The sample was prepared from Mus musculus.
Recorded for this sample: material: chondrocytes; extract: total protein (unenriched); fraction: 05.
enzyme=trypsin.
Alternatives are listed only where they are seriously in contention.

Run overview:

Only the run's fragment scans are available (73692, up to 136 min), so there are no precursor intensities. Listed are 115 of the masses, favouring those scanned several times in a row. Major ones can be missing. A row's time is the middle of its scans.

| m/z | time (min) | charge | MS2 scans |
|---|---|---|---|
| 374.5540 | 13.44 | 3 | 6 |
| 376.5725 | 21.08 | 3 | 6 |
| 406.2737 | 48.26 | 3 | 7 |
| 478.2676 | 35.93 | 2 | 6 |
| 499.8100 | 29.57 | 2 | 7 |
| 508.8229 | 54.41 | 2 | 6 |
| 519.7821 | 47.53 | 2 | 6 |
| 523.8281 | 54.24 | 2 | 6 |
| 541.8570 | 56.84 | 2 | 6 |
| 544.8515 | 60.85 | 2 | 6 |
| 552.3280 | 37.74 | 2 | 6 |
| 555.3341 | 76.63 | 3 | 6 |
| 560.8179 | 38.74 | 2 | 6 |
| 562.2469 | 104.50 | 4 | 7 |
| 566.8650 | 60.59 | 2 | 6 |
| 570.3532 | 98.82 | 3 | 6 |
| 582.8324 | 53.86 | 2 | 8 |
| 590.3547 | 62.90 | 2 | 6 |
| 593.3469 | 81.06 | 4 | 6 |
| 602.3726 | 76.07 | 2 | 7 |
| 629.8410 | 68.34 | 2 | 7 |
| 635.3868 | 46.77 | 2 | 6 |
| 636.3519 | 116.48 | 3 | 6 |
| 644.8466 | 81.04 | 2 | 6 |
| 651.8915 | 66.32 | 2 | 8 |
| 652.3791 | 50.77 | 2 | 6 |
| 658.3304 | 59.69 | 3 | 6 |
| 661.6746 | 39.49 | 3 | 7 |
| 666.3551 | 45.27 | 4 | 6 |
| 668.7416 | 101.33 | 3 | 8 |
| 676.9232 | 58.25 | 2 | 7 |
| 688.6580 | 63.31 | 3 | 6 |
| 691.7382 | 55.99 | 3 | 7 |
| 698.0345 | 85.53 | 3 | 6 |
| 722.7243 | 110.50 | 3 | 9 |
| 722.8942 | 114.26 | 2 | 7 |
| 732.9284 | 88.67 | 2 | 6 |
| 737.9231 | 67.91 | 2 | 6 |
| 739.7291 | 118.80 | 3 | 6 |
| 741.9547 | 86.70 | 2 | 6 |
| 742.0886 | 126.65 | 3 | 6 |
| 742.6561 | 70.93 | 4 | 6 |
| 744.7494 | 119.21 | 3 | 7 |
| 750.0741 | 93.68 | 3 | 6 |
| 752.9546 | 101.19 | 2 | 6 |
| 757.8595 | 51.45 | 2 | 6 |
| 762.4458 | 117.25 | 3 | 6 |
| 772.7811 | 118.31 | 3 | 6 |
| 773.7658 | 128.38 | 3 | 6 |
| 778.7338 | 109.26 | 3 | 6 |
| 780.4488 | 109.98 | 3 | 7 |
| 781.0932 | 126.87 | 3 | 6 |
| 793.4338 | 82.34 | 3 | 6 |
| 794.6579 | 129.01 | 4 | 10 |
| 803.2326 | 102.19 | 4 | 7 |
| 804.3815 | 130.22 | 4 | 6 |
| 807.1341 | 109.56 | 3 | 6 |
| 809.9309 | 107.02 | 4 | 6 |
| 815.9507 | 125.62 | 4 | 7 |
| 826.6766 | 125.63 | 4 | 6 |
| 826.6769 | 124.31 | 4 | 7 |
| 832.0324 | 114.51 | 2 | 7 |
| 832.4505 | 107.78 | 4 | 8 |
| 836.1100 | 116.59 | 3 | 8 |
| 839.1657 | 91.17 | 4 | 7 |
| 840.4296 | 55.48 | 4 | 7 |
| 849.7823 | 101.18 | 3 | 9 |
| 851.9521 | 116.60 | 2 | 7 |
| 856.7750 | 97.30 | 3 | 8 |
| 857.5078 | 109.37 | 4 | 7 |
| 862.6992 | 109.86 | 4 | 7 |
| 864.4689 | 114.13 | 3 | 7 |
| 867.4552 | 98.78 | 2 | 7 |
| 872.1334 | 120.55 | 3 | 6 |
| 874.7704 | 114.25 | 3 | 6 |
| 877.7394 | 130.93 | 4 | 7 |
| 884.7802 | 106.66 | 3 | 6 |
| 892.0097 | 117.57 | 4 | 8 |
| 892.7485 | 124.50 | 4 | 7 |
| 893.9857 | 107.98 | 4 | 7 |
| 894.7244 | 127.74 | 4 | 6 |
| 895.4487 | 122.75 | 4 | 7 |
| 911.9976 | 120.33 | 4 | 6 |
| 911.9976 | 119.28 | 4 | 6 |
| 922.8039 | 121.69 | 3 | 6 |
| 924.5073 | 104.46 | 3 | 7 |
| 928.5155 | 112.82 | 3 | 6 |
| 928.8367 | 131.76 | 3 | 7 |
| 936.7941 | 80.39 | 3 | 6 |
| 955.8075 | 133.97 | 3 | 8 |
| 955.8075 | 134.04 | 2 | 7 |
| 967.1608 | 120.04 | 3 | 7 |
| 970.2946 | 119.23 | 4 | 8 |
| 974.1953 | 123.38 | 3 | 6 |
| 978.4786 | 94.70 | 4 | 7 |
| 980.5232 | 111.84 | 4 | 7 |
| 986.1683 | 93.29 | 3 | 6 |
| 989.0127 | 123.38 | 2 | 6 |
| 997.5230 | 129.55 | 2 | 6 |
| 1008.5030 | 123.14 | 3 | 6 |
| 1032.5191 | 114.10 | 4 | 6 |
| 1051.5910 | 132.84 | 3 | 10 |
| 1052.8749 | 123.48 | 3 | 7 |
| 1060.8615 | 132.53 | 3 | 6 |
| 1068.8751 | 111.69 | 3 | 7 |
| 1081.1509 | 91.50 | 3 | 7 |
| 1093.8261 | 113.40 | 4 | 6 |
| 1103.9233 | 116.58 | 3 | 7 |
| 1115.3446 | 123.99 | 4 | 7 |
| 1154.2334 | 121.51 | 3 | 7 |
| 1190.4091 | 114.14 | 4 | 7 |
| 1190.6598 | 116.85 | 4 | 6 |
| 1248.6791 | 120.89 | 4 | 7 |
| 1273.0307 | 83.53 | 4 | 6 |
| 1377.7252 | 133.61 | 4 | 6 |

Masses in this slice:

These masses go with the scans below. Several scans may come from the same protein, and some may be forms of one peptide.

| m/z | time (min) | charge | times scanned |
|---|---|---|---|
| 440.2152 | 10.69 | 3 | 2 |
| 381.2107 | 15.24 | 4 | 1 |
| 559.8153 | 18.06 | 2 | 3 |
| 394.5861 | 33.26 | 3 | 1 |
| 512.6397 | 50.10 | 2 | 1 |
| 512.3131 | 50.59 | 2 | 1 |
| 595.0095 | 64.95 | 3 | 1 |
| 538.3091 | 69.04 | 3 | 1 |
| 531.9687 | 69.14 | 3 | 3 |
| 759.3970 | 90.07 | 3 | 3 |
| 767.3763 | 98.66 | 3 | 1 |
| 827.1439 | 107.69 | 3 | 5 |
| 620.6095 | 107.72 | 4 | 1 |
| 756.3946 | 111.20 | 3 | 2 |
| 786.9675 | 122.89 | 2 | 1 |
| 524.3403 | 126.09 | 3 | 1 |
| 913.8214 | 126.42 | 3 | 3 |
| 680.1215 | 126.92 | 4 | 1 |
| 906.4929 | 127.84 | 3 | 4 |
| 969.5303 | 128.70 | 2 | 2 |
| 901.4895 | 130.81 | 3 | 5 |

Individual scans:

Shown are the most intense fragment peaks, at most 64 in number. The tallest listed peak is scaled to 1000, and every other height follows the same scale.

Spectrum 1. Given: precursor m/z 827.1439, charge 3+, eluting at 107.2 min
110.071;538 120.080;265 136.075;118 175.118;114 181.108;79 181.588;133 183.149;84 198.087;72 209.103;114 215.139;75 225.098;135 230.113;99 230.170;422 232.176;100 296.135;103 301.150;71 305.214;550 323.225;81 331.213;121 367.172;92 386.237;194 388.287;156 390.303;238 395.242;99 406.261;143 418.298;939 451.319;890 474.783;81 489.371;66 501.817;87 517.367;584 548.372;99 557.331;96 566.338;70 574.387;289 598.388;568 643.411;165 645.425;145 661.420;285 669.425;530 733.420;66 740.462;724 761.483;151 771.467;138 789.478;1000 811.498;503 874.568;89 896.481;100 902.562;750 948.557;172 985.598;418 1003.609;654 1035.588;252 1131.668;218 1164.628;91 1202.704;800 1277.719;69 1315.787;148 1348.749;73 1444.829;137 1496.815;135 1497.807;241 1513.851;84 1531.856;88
Top candidate: [TMTpro]-LVGSQLTQALESHAAAFK[TMTpro] (0.99)
Source protein: Mannosyl-oligosaccharide glucosidase (Mogs, Q80UM7)
Identified fragments: 110.071 -> immonium H, 120.080 -> immonium F, 181.108 -> internal HA-CO, 209.103 -> internal HA, 215.139 -> internal LT, 225.098 -> internal SH, 230.113 -> internal TQ, 296.135 -> internal SHA, 301.150 -> internal TQA, 305.214 -> tag ion, 367.172 -> internal SHAA, 390.303 -> a1, 418.298 -> b1, 451.319 -> y1, 474.783 -> y6 2+, 489.371 -> a2, 517.367 -> b2, 574.387 -> b3, 598.388 -> y2, 643.411 -> b4-H2O, 661.420 -> b4, 669.425 -> y3, 740.462 -> y4, 761.483 -> a5, 771.467 -> b5-H2O, 789.478 -> b5, 811.498 -> y5, 874.568 -> a6, 902.562 -> b6, 948.557 -> y6, 985.598 -> b7-H2O, 1003.609 -> b7, 1035.588 -> y7, 1131.668 -> b8, 1164.628 -> y8, 1202.704 -> b9, 1277.719 -> y9, 1315.787 -> b10, 1348.749 -> y10, 1444.829 -> b11, 1513.851 -> b12-H2O, 1531.856 -> b12

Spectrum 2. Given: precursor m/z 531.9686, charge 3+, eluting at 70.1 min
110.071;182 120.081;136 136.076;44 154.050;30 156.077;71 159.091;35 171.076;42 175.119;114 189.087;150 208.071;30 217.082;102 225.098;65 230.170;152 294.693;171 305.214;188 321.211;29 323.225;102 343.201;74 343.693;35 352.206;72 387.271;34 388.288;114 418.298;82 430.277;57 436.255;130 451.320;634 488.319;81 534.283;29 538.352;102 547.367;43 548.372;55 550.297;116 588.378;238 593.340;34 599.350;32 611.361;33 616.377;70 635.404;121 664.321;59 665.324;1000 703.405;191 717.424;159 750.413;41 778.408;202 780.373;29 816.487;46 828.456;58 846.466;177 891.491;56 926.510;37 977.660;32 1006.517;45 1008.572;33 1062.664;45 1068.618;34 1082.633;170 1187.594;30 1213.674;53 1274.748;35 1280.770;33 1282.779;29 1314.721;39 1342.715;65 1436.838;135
Top candidate: [TMTpro]-MNDILN[Deamidated]HK[TMTpro] (0.99)
Source protein: Bleomycin hydrolase (Blmh, Q8R016)
Identified fragments: 110.071 -> immonium H, 294.693 -> y2 2+, 305.214 -> tag ion, 343.693 -> y3-NH3 2+, 352.206 -> y3 2+, 436.255 -> b1, 451.320 -> y1, 550.297 -> b2, 588.378 -> y2, 665.324 -> b3, 703.405 -> y3, 750.413 -> a4, 778.408 -> b4, 816.487 -> y4, 891.491 -> b5, 1006.517 -> b6

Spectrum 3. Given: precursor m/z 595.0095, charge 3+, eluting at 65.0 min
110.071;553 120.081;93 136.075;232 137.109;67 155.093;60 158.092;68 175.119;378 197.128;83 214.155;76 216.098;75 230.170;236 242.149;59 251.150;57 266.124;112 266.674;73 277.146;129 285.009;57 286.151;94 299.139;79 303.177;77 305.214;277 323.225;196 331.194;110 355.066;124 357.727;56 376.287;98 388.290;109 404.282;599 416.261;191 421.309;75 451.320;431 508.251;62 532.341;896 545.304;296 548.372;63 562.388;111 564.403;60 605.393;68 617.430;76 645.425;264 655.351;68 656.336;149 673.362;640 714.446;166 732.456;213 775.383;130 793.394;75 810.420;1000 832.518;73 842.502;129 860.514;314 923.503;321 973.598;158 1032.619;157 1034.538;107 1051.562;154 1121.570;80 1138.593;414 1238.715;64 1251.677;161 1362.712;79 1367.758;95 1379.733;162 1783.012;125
Top candidate: [TMTpro]-VQISQLHQEIQR (0.99)
Identified fragments: 110.071 -> immonium H, 158.092 -> y1-NH3, 175.119 -> y1, 214.155 -> internal QI-CO, 216.098 -> internal SQ, 242.149 -> internal QI, 251.150 -> internal LH, 266.124 -> internal HQ, 286.151 -> y2-NH3, 303.177 -> y2, 305.214 -> tag ion, 376.287 -> a1, 404.282 -> b1, 416.261 -> y3, 508.251 -> internal LHQE, 532.341 -> b2, 545.304 -> y4, 617.430 -> a3, 645.425 -> b3, 655.351 -> y5-H2O, 656.336 -> y5-NH3, 673.362 -> y5, 714.446 -> b4-H2O, 732.456 -> b4, 793.394 -> y6-NH3, 810.420 -> y6, 832.518 -> a5, 842.502 -> b5-H2O, 860.514 -> b5, 923.503 -> y7, 973.598 -> b6, 1034.538 -> y8-NH3, 1051.562 -> y8, 1121.570 -> y9-NH3, 1138.593 -> y9, 1238.715 -> b8, 1251.677 -> y10, 1362.712 -> y11-NH3, 1367.758 -> b9, 1379.733 -> y11, 1783.012 -> prec

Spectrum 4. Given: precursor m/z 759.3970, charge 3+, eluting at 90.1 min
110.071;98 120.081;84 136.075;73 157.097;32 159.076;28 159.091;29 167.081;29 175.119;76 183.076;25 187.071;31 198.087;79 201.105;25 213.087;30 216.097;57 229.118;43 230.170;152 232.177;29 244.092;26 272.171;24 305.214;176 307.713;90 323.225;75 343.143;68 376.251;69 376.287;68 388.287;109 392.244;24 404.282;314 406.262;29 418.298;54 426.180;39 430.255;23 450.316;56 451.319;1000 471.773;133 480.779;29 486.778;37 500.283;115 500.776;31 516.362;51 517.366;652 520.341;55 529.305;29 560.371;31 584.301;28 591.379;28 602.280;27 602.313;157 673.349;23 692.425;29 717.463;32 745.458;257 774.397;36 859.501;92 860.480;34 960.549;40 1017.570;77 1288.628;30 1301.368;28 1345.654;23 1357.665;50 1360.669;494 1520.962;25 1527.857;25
Top candidate: [TMTpro]-VLPMNTGVEAGETAC[Trioxidation]K[TMTpro] (0.90)
Source protein: Ornithine aminotransferase, mitochondrial (Oat, P29758)
Identified fragments: 157.097 -> internal GV, 159.076 -> internal TG, 187.071 -> internal GE, 198.087 -> internal NT-H2O, 216.097 -> internal NT, 229.118 -> internal VE, 305.214 -> tag ion, 343.143 -> internal PMN, 376.287 -> a1, 404.282 -> b1, 451.319 -> y1, 517.366 -> b2, 584.301 -> y2-H2O, 602.313 -> y2, 673.349 -> y3, 717.463 -> a4, 745.458 -> b4, 774.397 -> y4, 859.501 -> b5, 960.549 -> b6, 1017.570 -> b7

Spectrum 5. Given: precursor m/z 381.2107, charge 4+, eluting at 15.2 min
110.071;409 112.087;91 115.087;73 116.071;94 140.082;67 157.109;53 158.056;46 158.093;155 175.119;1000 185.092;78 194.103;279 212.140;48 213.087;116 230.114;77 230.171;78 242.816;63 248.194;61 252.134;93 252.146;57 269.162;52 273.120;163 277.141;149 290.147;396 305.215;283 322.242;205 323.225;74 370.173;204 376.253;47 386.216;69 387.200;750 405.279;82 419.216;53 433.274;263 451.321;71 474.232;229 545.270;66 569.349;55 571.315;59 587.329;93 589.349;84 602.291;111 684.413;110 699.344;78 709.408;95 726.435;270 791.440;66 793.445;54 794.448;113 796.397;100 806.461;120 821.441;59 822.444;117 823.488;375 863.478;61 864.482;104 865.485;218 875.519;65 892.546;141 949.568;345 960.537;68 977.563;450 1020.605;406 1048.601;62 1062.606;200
Top candidate: [TMTpro]-QHRPPGASPDR (0.99)
Source protein: Mannosyl-oligosaccharide glucosidase (Mogs, Q80UM7)
Identified fragments: 110.071 -> immonium H, 112.087 -> immonium R-NH3, 157.109 -> y1-H2O, 158.093 -> y1-NH3, 175.119 -> y1, 185.092 -> internal SP, 194.103 -> y3 2+, 213.087 -> internal PD, 242.816 -> b3 3+, 252.134 -> internal PPG, 273.120 -> y2-NH3, 290.147 -> y2, 305.215 -> tag ion, 370.173 -> y3-NH3, 387.200 -> y3, 405.279 -> a1, 433.274 -> b1, 474.232 -> y4, 545.270 -> y5, 602.291 -> y6, 699.344 -> y7, 709.408 -> b3-NH3, 726.435 -> b3, 796.397 -> y8, 806.461 -> b4-NH3, 823.488 -> b4, 949.568 -> a6, 960.537 -> b6-NH3, 977.563 -> b6, 1020.605 -> a7, 1048.601 -> b7

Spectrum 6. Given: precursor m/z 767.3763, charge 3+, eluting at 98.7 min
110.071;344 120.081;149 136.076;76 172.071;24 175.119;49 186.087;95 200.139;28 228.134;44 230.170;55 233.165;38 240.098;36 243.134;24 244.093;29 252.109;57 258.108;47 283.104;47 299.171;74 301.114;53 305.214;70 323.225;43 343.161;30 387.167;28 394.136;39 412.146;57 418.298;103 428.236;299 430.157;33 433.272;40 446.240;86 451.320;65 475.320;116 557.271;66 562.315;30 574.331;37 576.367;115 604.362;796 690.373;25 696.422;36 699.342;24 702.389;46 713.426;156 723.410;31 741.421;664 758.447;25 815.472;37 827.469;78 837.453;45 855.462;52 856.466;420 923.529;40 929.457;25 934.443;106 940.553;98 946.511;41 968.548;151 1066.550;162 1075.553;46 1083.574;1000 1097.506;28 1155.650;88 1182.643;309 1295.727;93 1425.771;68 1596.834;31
Top candidate: [TMTpro]-QEQEDYQEMLQSLAQR (0.90)
Source protein: Regulator of nonsense transcripts 2 (Upf2, A2AT37)
Identified fragments: 136.076 -> immonium Y, 175.119 -> y1, 305.214 -> tag ion, 433.272 -> b1, 562.315 -> b2, 574.331 -> y5, 690.373 -> b3, 702.389 -> y6, 815.472 -> y7, 934.443 -> b5, 946.511 -> y8, 1075.553 -> y9, 1097.506 -> b6

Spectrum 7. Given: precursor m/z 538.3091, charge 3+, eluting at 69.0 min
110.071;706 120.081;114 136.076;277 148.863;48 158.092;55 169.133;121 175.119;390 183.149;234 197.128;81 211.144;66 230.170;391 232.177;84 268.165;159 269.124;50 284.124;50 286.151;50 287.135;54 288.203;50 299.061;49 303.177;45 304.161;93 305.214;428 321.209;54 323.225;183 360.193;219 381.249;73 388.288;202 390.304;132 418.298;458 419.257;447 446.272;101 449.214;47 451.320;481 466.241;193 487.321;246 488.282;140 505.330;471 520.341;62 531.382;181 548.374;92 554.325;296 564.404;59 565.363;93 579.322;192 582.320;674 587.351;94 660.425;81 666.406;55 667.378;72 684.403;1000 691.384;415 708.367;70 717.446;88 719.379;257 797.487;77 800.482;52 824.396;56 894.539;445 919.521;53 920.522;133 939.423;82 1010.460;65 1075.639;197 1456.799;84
Top candidate: [TMTpro]-NYHPLPVALER (0.99)
Source protein: Ornithine aminotransferase, mitochondrial (Oat, P29758)
Identified fragments: 110.071 -> immonium H, 136.076 -> immonium Y, 158.092 -> y1-NH3, 169.133 -> internal PV-CO, 175.119 -> y1, 183.149 -> internal PL-CO, 197.128 -> internal PV, 211.144 -> internal PL, 268.165 -> internal PVA, 286.151 -> y2-H2O, 287.135 -> y2-NH3, 304.161 -> y2, 305.214 -> tag ion, 360.193 -> b3 2+, 381.249 -> internal LPVA, 419.257 -> b1, 488.282 -> y4, 554.325 -> a2, 582.320 -> b2, 587.351 -> y5, 667.378 -> y6-NH3, 684.403 -> y6, 691.384 -> a3, 719.379 -> b3, 797.487 -> y7, 894.539 -> y8

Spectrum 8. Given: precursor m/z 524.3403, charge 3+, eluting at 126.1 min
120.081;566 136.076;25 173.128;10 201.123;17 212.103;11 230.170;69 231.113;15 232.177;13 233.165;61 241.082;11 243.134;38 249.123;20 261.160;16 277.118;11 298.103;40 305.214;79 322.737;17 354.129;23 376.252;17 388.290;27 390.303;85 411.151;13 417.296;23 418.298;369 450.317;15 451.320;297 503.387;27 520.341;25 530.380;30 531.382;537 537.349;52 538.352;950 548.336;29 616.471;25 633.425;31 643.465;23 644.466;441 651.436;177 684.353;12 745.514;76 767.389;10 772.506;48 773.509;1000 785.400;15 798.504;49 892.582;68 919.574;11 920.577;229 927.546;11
Top candidate: [TMTpro]-IILEFLSK[TMTpro] (0.99)
Source protein: DNA mismatch repair protein Msh2 (Msh2, P43247)
Identified fragments: 120.081 -> immonium F, 173.128 -> internal LS-CO, 201.123 -> internal LS, 233.165 -> internal FL-CO, 243.134 -> internal LE, 249.123 -> internal EF-CO, 261.160 -> internal FL, 277.118 -> internal EF, 305.214 -> tag ion, 390.303 -> a1, 418.298 -> b1, 451.320 -> y1, 503.387 -> a2, 520.341 -> y2-H2O, 531.382 -> b2, 538.352 -> y2, 616.471 -> a3, 633.425 -> y3-H2O, 644.466 -> b3, 651.436 -> y3, 745.514 -> a4, 773.509 -> b4, 798.504 -> y4, 892.582 -> a5, 920.577 -> b5, 927.546 -> y5

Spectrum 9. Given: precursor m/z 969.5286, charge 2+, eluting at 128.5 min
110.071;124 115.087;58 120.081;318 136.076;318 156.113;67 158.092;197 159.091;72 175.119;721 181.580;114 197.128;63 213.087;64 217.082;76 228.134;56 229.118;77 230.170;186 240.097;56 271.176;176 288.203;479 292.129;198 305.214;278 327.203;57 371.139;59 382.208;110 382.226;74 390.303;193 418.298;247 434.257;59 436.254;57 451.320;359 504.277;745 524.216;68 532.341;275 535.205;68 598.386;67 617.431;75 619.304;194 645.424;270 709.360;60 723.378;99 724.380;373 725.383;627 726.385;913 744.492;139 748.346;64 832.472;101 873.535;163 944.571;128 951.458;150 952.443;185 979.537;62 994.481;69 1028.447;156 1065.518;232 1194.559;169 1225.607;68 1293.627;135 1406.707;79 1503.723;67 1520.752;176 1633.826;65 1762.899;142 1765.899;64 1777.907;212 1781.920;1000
Top candidate: [TMTpro]-LNLVEAFVEDSELR (0.99)
Source protein: DNA mismatch repair protein Msh2 (Msh2, P43247)
Identified fragments: 120.081 -> immonium F, 158.092 -> y1-NH3, 175.119 -> y1, 217.082 -> internal SE, 228.134 -> internal NL, 229.118 -> internal VE, 271.176 -> y2-NH3, 288.203 -> y2, 305.214 -> tag ion, 327.203 -> internal NLV, 390.303 -> a1, 418.298 -> b1, 504.277 -> y4, 532.341 -> b2, 617.431 -> a3, 619.304 -> y5, 645.424 -> b3, 744.492 -> b4, 748.346 -> y6, 873.535 -> b5, 944.571 -> b6, 994.481 -> y8, 1065.518 -> y9, 1194.559 -> y10, 1293.627 -> y11, 1406.707 -> y12, 1503.723 -> y13-NH3, 1520.752 -> y13, 1633.826 -> b12-NH3

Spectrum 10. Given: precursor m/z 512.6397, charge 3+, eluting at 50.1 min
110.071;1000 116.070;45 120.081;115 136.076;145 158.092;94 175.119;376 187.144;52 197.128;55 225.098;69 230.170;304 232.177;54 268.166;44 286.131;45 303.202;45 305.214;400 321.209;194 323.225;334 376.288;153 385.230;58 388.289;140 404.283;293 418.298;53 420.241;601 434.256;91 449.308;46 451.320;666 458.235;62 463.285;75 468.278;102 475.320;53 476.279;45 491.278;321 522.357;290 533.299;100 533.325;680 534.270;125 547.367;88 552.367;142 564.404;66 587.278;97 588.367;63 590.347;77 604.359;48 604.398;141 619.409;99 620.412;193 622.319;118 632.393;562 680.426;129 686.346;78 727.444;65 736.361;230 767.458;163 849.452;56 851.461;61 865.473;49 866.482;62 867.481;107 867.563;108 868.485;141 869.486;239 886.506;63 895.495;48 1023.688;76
Top candidate: [TMTpro]-N[Deamidated]LVHSGATK[TMTpro] (0.99)
Source protein: Bleomycin hydrolase (Blmh, Q8R016)
Identified fragments: 110.071 -> immonium H, 225.098 -> internal HS, 303.202 -> y3-H2O 2+, 305.214 -> tag ion, 385.230 -> b4 2+, 420.241 -> b1, 451.320 -> y1, 533.325 -> b2, 552.367 -> y2, 604.398 -> a3, 632.393 -> b3, 680.426 -> y4, 767.458 -> y5, 886.506 -> y6-H2O, 895.495 -> b6-H2O

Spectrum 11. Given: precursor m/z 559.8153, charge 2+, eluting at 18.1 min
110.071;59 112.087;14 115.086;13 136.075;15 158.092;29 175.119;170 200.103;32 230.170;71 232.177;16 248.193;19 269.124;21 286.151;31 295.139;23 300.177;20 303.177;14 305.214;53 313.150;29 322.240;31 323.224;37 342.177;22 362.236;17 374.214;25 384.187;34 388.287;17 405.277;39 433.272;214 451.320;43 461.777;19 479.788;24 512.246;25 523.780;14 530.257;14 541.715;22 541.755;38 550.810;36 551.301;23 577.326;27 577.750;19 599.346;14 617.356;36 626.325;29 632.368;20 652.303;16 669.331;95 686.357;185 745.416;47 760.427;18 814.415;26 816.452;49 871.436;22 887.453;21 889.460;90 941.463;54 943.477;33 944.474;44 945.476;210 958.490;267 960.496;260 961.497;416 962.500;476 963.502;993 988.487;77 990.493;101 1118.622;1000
Top candidate: [TMTpro]-GSQPAAQR (0.90)
Source protein: SUMO-interacting motif-containing protein 1 (Simc1, E9Q6E9)
Identified fragments: 112.087 -> immonium R-NH3, 158.092 -> y1-NH3, 175.119 -> y1, 286.151 -> y2-NH3, 303.177 -> y2, 305.214 -> tag ion, 362.236 -> b1, 374.214 -> y3, 550.810 -> prec-H2O 2+, 551.301 -> prec-NH3 2+, 577.326 -> b3, 745.416 -> b5, 816.452 -> b6, 1118.622 -> prec

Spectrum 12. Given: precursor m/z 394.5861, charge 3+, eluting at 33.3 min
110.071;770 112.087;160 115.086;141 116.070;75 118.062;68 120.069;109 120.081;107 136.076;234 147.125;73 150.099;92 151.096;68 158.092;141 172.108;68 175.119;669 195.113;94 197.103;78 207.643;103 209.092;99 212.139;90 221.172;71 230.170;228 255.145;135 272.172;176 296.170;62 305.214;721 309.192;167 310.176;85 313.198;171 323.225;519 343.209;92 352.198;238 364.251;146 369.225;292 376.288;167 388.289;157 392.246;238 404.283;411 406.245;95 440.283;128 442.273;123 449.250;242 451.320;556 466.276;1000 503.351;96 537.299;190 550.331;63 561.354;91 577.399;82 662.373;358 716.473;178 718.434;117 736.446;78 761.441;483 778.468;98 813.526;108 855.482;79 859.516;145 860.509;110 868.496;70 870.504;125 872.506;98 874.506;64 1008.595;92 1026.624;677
Top candidate: [TMTpro]-VVGRPPPR (0.99)
Source protein: Mannosyl-oligosaccharide glucosidase (Mogs, Q80UM7)
Identified fragments: 112.087 -> immonium R-NH3, 158.092 -> y1-NH3, 175.119 -> y1, 255.145 -> y2-NH3, 272.172 -> y2, 305.214 -> tag ion, 313.198 -> internal VGR, 352.198 -> y3-NH3, 369.225 -> y3, 376.288 -> a1, 404.283 -> b1, 449.250 -> y4-NH3, 466.276 -> y4, 503.351 -> b2, 662.373 -> y6-NH3, 716.473 -> b4, 761.441 -> y7-NH3, 778.468 -> y7, 813.526 -> b5

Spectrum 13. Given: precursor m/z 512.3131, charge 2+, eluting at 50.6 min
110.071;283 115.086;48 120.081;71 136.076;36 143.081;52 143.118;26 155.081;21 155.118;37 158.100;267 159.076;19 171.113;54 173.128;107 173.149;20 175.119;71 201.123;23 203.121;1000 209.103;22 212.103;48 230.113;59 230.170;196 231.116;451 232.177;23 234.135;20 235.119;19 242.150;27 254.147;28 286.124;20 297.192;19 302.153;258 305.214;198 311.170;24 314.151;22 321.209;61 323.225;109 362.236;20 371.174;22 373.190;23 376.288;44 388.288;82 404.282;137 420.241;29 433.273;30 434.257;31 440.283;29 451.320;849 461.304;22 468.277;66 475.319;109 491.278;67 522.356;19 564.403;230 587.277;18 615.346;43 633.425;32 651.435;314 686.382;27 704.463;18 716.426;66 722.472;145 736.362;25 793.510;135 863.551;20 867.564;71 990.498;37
Top candidate: MVAASIK[TMTpro] (0.98)
Source protein: Bleomycin hydrolase (Blmh, Q8R016)
Identified fragments: 115.086 -> internal AA-CO, 143.081 -> internal AA, 143.118 -> internal VA-CO, 159.076 -> internal AS, 171.113 -> internal VA, 173.128 -> internal SI-CO, 201.123 -> internal SI, 203.121 -> a2, 212.103 -> internal AAS-H2O, 230.113 -> internal AAS, 231.116 -> b2, 242.150 -> internal VAA, 302.153 -> b3, 305.214 -> tag ion, 373.190 -> b4, 451.320 -> y1, 564.403 -> y2, 633.425 -> y3-H2O, 651.435 -> y3, 704.463 -> y4-H2O, 722.472 -> y4, 793.510 -> y5

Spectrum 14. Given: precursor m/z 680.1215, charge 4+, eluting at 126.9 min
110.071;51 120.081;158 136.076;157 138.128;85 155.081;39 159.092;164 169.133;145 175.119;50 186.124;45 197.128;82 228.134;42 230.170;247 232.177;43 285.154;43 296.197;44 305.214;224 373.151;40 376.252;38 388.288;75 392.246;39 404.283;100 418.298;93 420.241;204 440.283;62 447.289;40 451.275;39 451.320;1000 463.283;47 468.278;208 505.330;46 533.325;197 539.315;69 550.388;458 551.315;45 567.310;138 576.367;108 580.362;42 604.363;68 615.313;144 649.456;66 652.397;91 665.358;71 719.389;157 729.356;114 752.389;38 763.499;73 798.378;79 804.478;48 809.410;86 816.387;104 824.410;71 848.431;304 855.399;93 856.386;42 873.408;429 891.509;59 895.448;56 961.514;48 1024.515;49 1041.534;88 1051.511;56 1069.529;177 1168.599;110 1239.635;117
Top candidate: [TMTpro]-YM[Oxidation]NSGPVVAMVWEGLNVVK[TMTpro] (0.99)
Source protein: Nucleoside diphosphate kinase B (Nme2, Q01768)
Identified fragments: 136.076 -> immonium Y, 155.081 -> internal GP, 159.092 -> immonium W, 169.133 -> internal PV-CO, 197.128 -> internal PV, 228.134 -> internal LN, 285.154 -> internal GLN, 296.197 -> internal PVV, 305.214 -> tag ion, 373.151 -> internal WEG, 440.283 -> a1, 451.320 -> y1, 468.278 -> b1, 550.388 -> y2, 551.315 -> b2-CH4SO, 615.313 -> b2, 649.456 -> y3, 665.358 -> b3-CH4SO, 729.356 -> b3, 752.389 -> b4-CH4SO, 763.499 -> y4, 798.378 -> b4-H2O, 809.410 -> b5-CH4SO, 816.387 -> b4, 855.399 -> b5-H2O, 856.386 -> b5-NH3, 873.408 -> b5, 1041.534 -> a7, 1051.511 -> b7-H2O, 1069.529 -> b7, 1168.599 -> b8, 1239.635 -> b9

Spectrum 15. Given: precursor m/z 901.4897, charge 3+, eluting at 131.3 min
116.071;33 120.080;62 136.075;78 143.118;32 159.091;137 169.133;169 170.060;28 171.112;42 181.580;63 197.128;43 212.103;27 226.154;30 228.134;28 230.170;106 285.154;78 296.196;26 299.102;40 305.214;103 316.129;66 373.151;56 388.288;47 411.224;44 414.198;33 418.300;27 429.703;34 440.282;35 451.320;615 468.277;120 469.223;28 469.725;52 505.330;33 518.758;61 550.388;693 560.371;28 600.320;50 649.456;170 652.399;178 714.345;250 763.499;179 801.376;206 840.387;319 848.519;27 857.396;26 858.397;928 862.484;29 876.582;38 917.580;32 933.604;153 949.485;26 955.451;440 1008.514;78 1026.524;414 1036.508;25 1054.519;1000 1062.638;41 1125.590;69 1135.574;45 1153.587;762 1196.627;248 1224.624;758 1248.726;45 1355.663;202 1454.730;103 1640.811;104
Against scan 14, the neutral mass is about 15.01 Da lighter. Recurring here: scan 14's b1, y1, y2, y3 and y4. Shifted by that mass: that scan's b3 to 714.345, b4 to 801.376, b5 to 858.397, b7 to 1054.519, b8 to 1153.587.
Top candidate: [TMTpro]-YMN[Deamidated]SGPVVAMVWEGLNVVK[TMTpro] (0.95)
Source protein: Nucleoside diphosphate kinase B (Nme2, Q01768)
Identified fragments: 136.075 -> immonium Y, 143.118 -> internal VA-CO, 159.091 -> immonium W, 169.133 -> internal PV-CO, 171.112 -> internal VA, 197.128 -> internal PV, 228.134 -> internal LN, 285.154 -> internal GLN, 296.196 -> internal PVV, 305.214 -> tag ion, 316.129 -> internal WE, 373.151 -> internal WEG, 414.198 -> internal EGLN, 440.282 -> a1, 451.320 -> y1, 468.277 -> b1, 550.388 -> y2, 649.456 -> y3, 714.345 -> b3, 763.499 -> y4, 801.376 -> b4, 840.387 -> b5-H2O, 858.397 -> b5, 876.582 -> y5, 933.604 -> y6, 955.451 -> b6, 1026.524 -> a7, 1036.508 -> b7-H2O, 1054.519 -> b7, 1062.638 -> y7, 1125.590 -> a8, 1135.574 -> b8-H2O, 1153.587 -> b8, 1196.627 -> a9, 1224.624 -> b9, 1248.726 -> y8, 1355.663 -> b10, 1454.730 -> b11, 1640.811 -> b12

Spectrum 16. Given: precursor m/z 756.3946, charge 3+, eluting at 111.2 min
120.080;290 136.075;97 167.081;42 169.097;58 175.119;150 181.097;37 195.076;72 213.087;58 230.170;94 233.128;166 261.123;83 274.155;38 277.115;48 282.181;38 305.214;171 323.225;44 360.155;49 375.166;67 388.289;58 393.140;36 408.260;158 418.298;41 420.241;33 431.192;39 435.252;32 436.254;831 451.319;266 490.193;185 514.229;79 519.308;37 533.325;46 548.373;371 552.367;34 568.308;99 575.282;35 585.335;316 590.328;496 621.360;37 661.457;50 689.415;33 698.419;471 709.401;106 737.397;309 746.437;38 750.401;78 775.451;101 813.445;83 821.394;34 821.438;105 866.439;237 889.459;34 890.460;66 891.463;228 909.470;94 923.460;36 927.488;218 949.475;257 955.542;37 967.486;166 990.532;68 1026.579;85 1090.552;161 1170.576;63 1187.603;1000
Top candidate: [TMTpro]-MPGFETIPYNDLPALER (0.99)
Source protein: Ornithine aminotransferase, mitochondrial (Oat, P29758)
Identified fragments: 120.080 -> immonium F, 136.075 -> immonium Y, 169.097 -> internal PA, 175.119 -> y1, 233.128 -> internal PY-CO, 261.123 -> internal PY, 282.181 -> internal LPA, 305.214 -> tag ion, 375.166 -> internal PYN, 393.140 -> internal YND, 408.260 -> a1, 431.192 -> internal PGFE, 436.254 -> b1, 490.193 -> internal PYND, 568.308 -> y5-NH3, 585.335 -> y5, 590.328 -> b3, 698.419 -> y6, 709.401 -> a4, 737.397 -> b4, 813.445 -> y7, 866.439 -> b5, 909.470 -> y8-H2O, 927.488 -> y8, 949.475 -> b6-H2O, 967.486 -> b6, 1090.552 -> y9, 1170.576 -> y10-NH3, 1187.603 -> y10

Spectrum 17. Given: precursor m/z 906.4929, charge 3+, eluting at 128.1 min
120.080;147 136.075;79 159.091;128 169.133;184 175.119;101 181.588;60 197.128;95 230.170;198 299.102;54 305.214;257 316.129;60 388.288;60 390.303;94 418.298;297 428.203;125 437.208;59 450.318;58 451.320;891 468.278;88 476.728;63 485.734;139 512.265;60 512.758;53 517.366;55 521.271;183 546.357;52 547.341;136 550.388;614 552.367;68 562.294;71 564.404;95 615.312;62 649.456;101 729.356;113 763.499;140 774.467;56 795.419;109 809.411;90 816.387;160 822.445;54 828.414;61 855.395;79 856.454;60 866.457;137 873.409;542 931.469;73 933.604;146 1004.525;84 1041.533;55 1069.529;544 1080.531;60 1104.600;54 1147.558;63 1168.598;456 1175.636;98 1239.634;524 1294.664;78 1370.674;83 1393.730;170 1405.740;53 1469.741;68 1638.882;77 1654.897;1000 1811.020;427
Same neutral mass as scan 14, in a different charge state. Recurring here: scan 14's b5, b7, b8, b9, y1, y2, y3 and y4.
Top candidate: [TMTpro]-YM[Oxidation]NSGPVVAMVWEGLNVVK[TMTpro] (0.99)
Source protein: Nucleoside diphosphate kinase B (Nme2, Q01768)
Identified fragments: 136.075 -> immonium Y, 159.091 -> immonium W, 169.133 -> internal PV-CO, 197.128 -> internal PV, 305.214 -> tag ion, 316.129 -> internal WE, 451.320 -> y1, 468.278 -> b1, 550.388 -> y2, 615.312 -> b2, 649.456 -> y3, 729.356 -> b3, 763.499 -> y4, 809.411 -> b5-CH4SO, 816.387 -> b4, 855.395 -> b5-H2O, 873.409 -> b5, 933.604 -> y6, 1041.533 -> a7, 1069.529 -> b7, 1104.600 -> b8-CH4SO, 1168.598 -> b8, 1175.636 -> b9-CH4SO, 1239.634 -> b9, 1370.674 -> b10, 1405.740 -> b11-CH4SO, 1469.741 -> b11

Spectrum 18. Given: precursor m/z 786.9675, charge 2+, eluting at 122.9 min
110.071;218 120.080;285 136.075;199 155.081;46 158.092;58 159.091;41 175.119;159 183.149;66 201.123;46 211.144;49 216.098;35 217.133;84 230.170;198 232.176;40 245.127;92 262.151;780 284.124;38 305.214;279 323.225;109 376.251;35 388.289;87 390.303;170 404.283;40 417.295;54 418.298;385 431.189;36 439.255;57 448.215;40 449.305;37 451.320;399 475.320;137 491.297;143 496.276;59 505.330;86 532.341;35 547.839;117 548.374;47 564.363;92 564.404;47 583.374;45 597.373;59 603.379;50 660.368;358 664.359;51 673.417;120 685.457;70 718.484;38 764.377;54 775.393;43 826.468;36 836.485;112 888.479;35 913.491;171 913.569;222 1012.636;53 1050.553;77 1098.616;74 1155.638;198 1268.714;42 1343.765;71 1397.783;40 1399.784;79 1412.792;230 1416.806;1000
Top candidate: [TMTpro]-LGPLLDVLADSR (0.99)
Source protein: Mannosyl-oligosaccharide glucosidase (Mogs, Q80UM7)
Identified fragments: 158.092 -> y1-NH3, 175.119 -> y1, 245.127 -> y2-NH3, 262.151 -> y2, 305.214 -> tag ion, 390.303 -> a1, 418.298 -> b1, 431.189 -> y4-NH3, 439.255 -> internal PLLD, 448.215 -> y4, 475.320 -> b2, 660.368 -> y6, 685.457 -> b4, 775.393 -> y7, 888.479 -> y8, 913.569 -> b6, 1012.636 -> b7, 1098.616 -> y10, 1155.638 -> y11

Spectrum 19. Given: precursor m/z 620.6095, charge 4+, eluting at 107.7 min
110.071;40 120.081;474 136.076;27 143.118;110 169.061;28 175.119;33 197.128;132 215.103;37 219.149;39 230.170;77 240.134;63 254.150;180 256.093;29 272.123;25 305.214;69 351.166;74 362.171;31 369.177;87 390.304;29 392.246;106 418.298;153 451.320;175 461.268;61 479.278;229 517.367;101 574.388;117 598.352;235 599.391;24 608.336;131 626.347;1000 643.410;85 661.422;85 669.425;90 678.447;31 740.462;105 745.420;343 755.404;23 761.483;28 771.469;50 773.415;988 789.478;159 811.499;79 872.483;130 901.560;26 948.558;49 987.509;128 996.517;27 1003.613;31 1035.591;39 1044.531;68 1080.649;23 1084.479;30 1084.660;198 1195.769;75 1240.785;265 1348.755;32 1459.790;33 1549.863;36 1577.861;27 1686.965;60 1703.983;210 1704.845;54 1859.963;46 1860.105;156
Same neutral mass as scan 1, at another charge. Shared peaks include that scan's b7, y1, y3, y4, y5, y6, y7 and y10.
Top candidate: [TMTpro]-LVGSQLTQALESHAAAFK[TMTpro] (0.99)
Source protein: Mannosyl-oligosaccharide glucosidase (Mogs, Q80UM7)
Identified fragments: 110.071 -> immonium H, 120.081 -> immonium F, 305.214 -> tag ion, 390.304 -> a1, 418.298 -> b1, 451.320 -> y1, 517.367 -> b2, 574.388 -> b3, 643.410 -> b4-H2O, 661.422 -> b4, 669.425 -> y3, 740.462 -> y4, 761.483 -> a5, 771.469 -> b5-H2O, 789.478 -> b5, 811.499 -> y5, 948.558 -> y6, 1003.613 -> b7, 1035.591 -> y7, 1348.755 -> y10, 1459.790 -> y11-NH3, 1577.861 -> y12

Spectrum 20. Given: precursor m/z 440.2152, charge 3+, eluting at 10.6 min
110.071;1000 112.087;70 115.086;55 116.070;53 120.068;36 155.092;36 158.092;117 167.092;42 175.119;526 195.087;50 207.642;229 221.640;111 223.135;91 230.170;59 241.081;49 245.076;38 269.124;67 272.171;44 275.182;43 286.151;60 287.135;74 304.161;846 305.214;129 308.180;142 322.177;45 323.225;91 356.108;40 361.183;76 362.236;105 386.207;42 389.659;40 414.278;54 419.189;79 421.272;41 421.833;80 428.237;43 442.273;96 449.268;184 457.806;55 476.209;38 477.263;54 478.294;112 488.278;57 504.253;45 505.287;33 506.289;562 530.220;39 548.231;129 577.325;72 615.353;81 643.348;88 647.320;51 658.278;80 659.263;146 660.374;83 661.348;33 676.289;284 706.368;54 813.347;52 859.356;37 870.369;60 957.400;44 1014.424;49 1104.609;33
Top candidate: [TMTpro]-GSGHQEDER (0.99)
Source protein: Histone-lysine N-methyltransferase 2D (Kmt2d, Q6PDK2)
Identified fragments: 110.071 -> immonium H, 112.087 -> immonium R-NH3, 158.092 -> y1-NH3, 167.092 -> internal GH-CO, 175.119 -> y1, 195.087 -> internal GH, 245.076 -> internal ED, 286.151 -> y2-H2O, 287.135 -> y2-NH3, 304.161 -> y2, 305.214 -> tag ion, 322.177 -> b4 2+, 362.236 -> b1, 386.207 -> b5 2+, 419.189 -> y3, 421.272 -> a2, 449.268 -> b2, 478.294 -> a3, 488.278 -> b3-H2O, 506.289 -> b3, 530.220 -> y4-H2O, 548.231 -> y4, 615.353 -> a4, 643.348 -> b4, 658.278 -> y5-H2O, 659.263 -> y5-NH3, 676.289 -> y5, 813.347 -> y6, 870.369 -> y7, 957.400 -> y8

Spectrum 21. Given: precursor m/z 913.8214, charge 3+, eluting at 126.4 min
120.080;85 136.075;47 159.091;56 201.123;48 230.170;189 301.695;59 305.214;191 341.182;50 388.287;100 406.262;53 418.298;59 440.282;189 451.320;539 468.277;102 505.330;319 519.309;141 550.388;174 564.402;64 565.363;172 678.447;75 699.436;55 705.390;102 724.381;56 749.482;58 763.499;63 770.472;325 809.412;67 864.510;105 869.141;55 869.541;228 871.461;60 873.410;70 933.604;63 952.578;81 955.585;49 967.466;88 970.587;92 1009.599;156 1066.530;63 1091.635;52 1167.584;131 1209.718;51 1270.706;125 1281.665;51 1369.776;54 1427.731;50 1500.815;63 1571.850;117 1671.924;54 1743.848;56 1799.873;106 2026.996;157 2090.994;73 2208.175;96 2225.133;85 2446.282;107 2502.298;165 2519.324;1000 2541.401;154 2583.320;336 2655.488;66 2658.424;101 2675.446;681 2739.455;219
Against scan 14, the neutral mass is about 21.99 Da heavier. The peaks in common include that scan's b1, b5, y1, y2 and y4.
Top candidate: [TMTpro]-YM[Oxidation]NSGPVVAMVWEGLNVVK[TMTpro], carrying a sodium ion in place of a proton (+21.982 Da) at an undetermined site (0.90)
Source protein: Nucleoside diphosphate kinase B (Nme2, Q01768)
Identified fragments: 136.075 -> immonium Y, 159.091 -> immonium W, 305.214 -> tag ion, 440.282 -> a1, 451.320 -> y1, 468.277 -> b1, 550.388 -> y2, 763.499 -> y4, 809.412 -> b5-CH4SO, 873.410 -> b5, 933.604 -> y6, 1270.706 -> y8, 1369.776 -> y9, 1500.815 -> y10, 1571.850 -> y11, 1799.873 -> b14-CH4SO, 2026.996 -> b16-CH4SO, 2090.994 -> b16, 2208.175 -> y18-CH4SO, 2225.133 -> b18-CH4SO, 2739.455 -> prec

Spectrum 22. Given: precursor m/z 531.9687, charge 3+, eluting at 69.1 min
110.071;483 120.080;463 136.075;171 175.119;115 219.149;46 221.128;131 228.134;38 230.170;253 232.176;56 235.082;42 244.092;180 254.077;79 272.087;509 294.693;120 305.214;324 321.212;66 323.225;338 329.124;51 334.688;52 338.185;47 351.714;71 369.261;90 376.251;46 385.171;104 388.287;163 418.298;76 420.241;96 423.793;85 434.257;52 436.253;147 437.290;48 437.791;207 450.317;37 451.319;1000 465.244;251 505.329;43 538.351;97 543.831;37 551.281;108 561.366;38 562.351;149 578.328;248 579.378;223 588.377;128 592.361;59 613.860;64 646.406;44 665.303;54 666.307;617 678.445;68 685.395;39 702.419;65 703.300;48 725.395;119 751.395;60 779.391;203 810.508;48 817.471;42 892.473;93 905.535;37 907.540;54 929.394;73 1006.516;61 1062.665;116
The same precursor as scan 2. A modification may sit on another residue here, which would move the fragments between the two sites. Recurring here: scan 2's b1, b6, y1, y2 and y2 2+.
Top candidate: [TMTpro]-MN[Deamidated]DILNHK[TMTpro] (0.99)
Source protein: Bleomycin hydrolase (Blmh, Q8R016)
Identified fragments: 110.071 -> immonium H, 294.693 -> y2 2+, 305.214 -> tag ion, 351.714 -> y3 2+, 436.253 -> b1, 451.319 -> y1, 551.281 -> b2, 588.377 -> y2, 666.307 -> b3, 685.395 -> y3-NH3, 702.419 -> y3, 751.395 -> a4, 779.391 -> b4, 892.473 -> b5, 1006.516 -> b6

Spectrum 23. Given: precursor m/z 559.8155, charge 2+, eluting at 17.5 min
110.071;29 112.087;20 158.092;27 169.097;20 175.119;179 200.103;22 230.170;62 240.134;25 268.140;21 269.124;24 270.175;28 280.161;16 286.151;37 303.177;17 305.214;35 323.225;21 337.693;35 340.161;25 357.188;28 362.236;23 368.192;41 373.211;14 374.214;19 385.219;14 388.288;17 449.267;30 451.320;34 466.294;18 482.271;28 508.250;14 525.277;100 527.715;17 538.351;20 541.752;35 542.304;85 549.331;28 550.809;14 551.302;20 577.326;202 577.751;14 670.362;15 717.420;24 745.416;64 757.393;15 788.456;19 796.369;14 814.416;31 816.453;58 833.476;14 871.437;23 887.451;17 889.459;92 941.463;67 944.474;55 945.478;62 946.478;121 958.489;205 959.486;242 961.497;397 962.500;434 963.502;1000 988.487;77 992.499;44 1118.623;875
Same precursor as scan 11. Recurring here: that scan's b1, b3, b5, b6, y1, y2 and y3.
Top candidate: [TMTpro]-GSQPAAQR (0.99)
Source protein: SUMO-interacting motif-containing protein 1 (Simc1, E9Q6E9)
Identified fragments: 112.087 -> immonium R-NH3, 158.092 -> y1-NH3, 175.119 -> y1, 286.151 -> y2-NH3, 303.177 -> y2, 305.214 -> tag ion, 357.188 -> y3-NH3, 362.236 -> b1, 374.214 -> y3, 449.267 -> b2, 525.277 -> y5-NH3, 542.304 -> y5, 549.331 -> a3, 550.809 -> prec-H2O 2+, 551.302 -> prec-NH3 2+, 577.326 -> b3, 670.362 -> y6, 717.420 -> a5, 745.416 -> b5, 757.393 -> y7, 788.456 -> a6, 816.453 -> b6, 1118.623 -> prec

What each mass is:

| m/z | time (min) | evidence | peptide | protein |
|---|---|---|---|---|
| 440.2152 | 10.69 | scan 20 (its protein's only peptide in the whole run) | [TMTpro]-GSGHQEDER | Kmt2d (rests on one peptide) |
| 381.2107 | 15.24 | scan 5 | [TMTpro]-QHRPPGASPDR | Mogs |
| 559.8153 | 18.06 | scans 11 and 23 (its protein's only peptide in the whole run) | [TMTpro]-GSQPAAQR | Simc1 (rests on one peptide) |
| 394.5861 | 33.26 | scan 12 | [TMTpro]-VVGRPPPR | Mogs |
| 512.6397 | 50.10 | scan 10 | [TMTpro]-N[Deamidated]LVHSGATK[TMTpro] | Blmh |
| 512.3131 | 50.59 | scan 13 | MVAASIK[TMTpro] | Blmh |
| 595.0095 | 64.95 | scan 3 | [TMTpro]-VQISQLHQEIQR | - |
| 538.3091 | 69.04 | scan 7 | [TMTpro]-NYHPLPVALER | Oat |
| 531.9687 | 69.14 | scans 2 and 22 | [TMTpro]-MNDILN[Deamidated]HK[TMTpro] | Blmh |
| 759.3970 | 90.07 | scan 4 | [TMTpro]-VLPMNTGVEAGETAC[Trioxidation]K[TMTpro] | Oat |
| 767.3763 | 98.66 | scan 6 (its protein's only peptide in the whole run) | [TMTpro]-QEQEDYQEMLQSLAQR | Upf2 (rests on one peptide) |
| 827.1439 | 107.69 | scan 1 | [TMTpro]-LVGSQLTQALESHAAAFK[TMTpro] | Mogs |
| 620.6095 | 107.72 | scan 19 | [TMTpro]-LVGSQLTQALESHAAAFK[TMTpro] | Mogs |
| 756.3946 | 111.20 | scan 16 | [TMTpro]-MPGFETIPYNDLPALER | Oat |
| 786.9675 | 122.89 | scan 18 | [TMTpro]-LGPLLDVLADSR | Mogs |
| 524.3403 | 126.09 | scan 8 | [TMTpro]-IILEFLSK[TMTpro] | Msh2 |
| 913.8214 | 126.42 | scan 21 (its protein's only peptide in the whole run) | [TMTpro]-YM[Oxidation]NSGPVVAMVWEGLNVVK[TMTpro] and a sodium ion in place of a proton (+21.982 Da), position not fixed by the fragments | Nme2 (rests on one peptide) |
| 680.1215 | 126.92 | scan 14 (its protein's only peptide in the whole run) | [TMTpro]-YM[Oxidation]NSGPVVAMVWEGLNVVK[TMTpro] | Nme2 (rests on one peptide) |
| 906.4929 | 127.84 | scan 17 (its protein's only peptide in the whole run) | [TMTpro]-YM[Oxidation]NSGPVVAMVWEGLNVVK[TMTpro] | Nme2 (rests on one peptide) |
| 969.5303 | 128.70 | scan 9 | [TMTpro]-LNLVEAFVEDSELR | Msh2 |
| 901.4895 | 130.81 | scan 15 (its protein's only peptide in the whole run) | [TMTpro]-YMN[Deamidated]SGPVVAMVWEGLNVVK[TMTpro] | Nme2 (rests on one peptide) |

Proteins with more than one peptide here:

- Scans 1, 5, 12, 18 and 19: 4 peptides of Mannosyl-oligosaccharide glucosidase (Mogs, Q80UM7). These scans cover residues 285-295, 349-366, 672-679 and 706-717 of its 834 residues.
- Scans 2, 10, 13 and 22: 3 peptides of Bleomycin hydrolase (Blmh, Q8R016). These scans cover residues 177-184, 194-202 and 311-317 of its 455 residues.
- Scans 4, 7 and 16: 3 peptides of Ornithine aminotransferase, mitochondrial (Oat, P29758). These scans cover residues 54-64, 136-151 and 201-217 of its 439 residues.
- Scans 8 and 9: 2 peptides of DNA mismatch repair protein Msh2 (Msh2, P43247). These scans cover residues 360-373 and 883-890 of its 935 residues.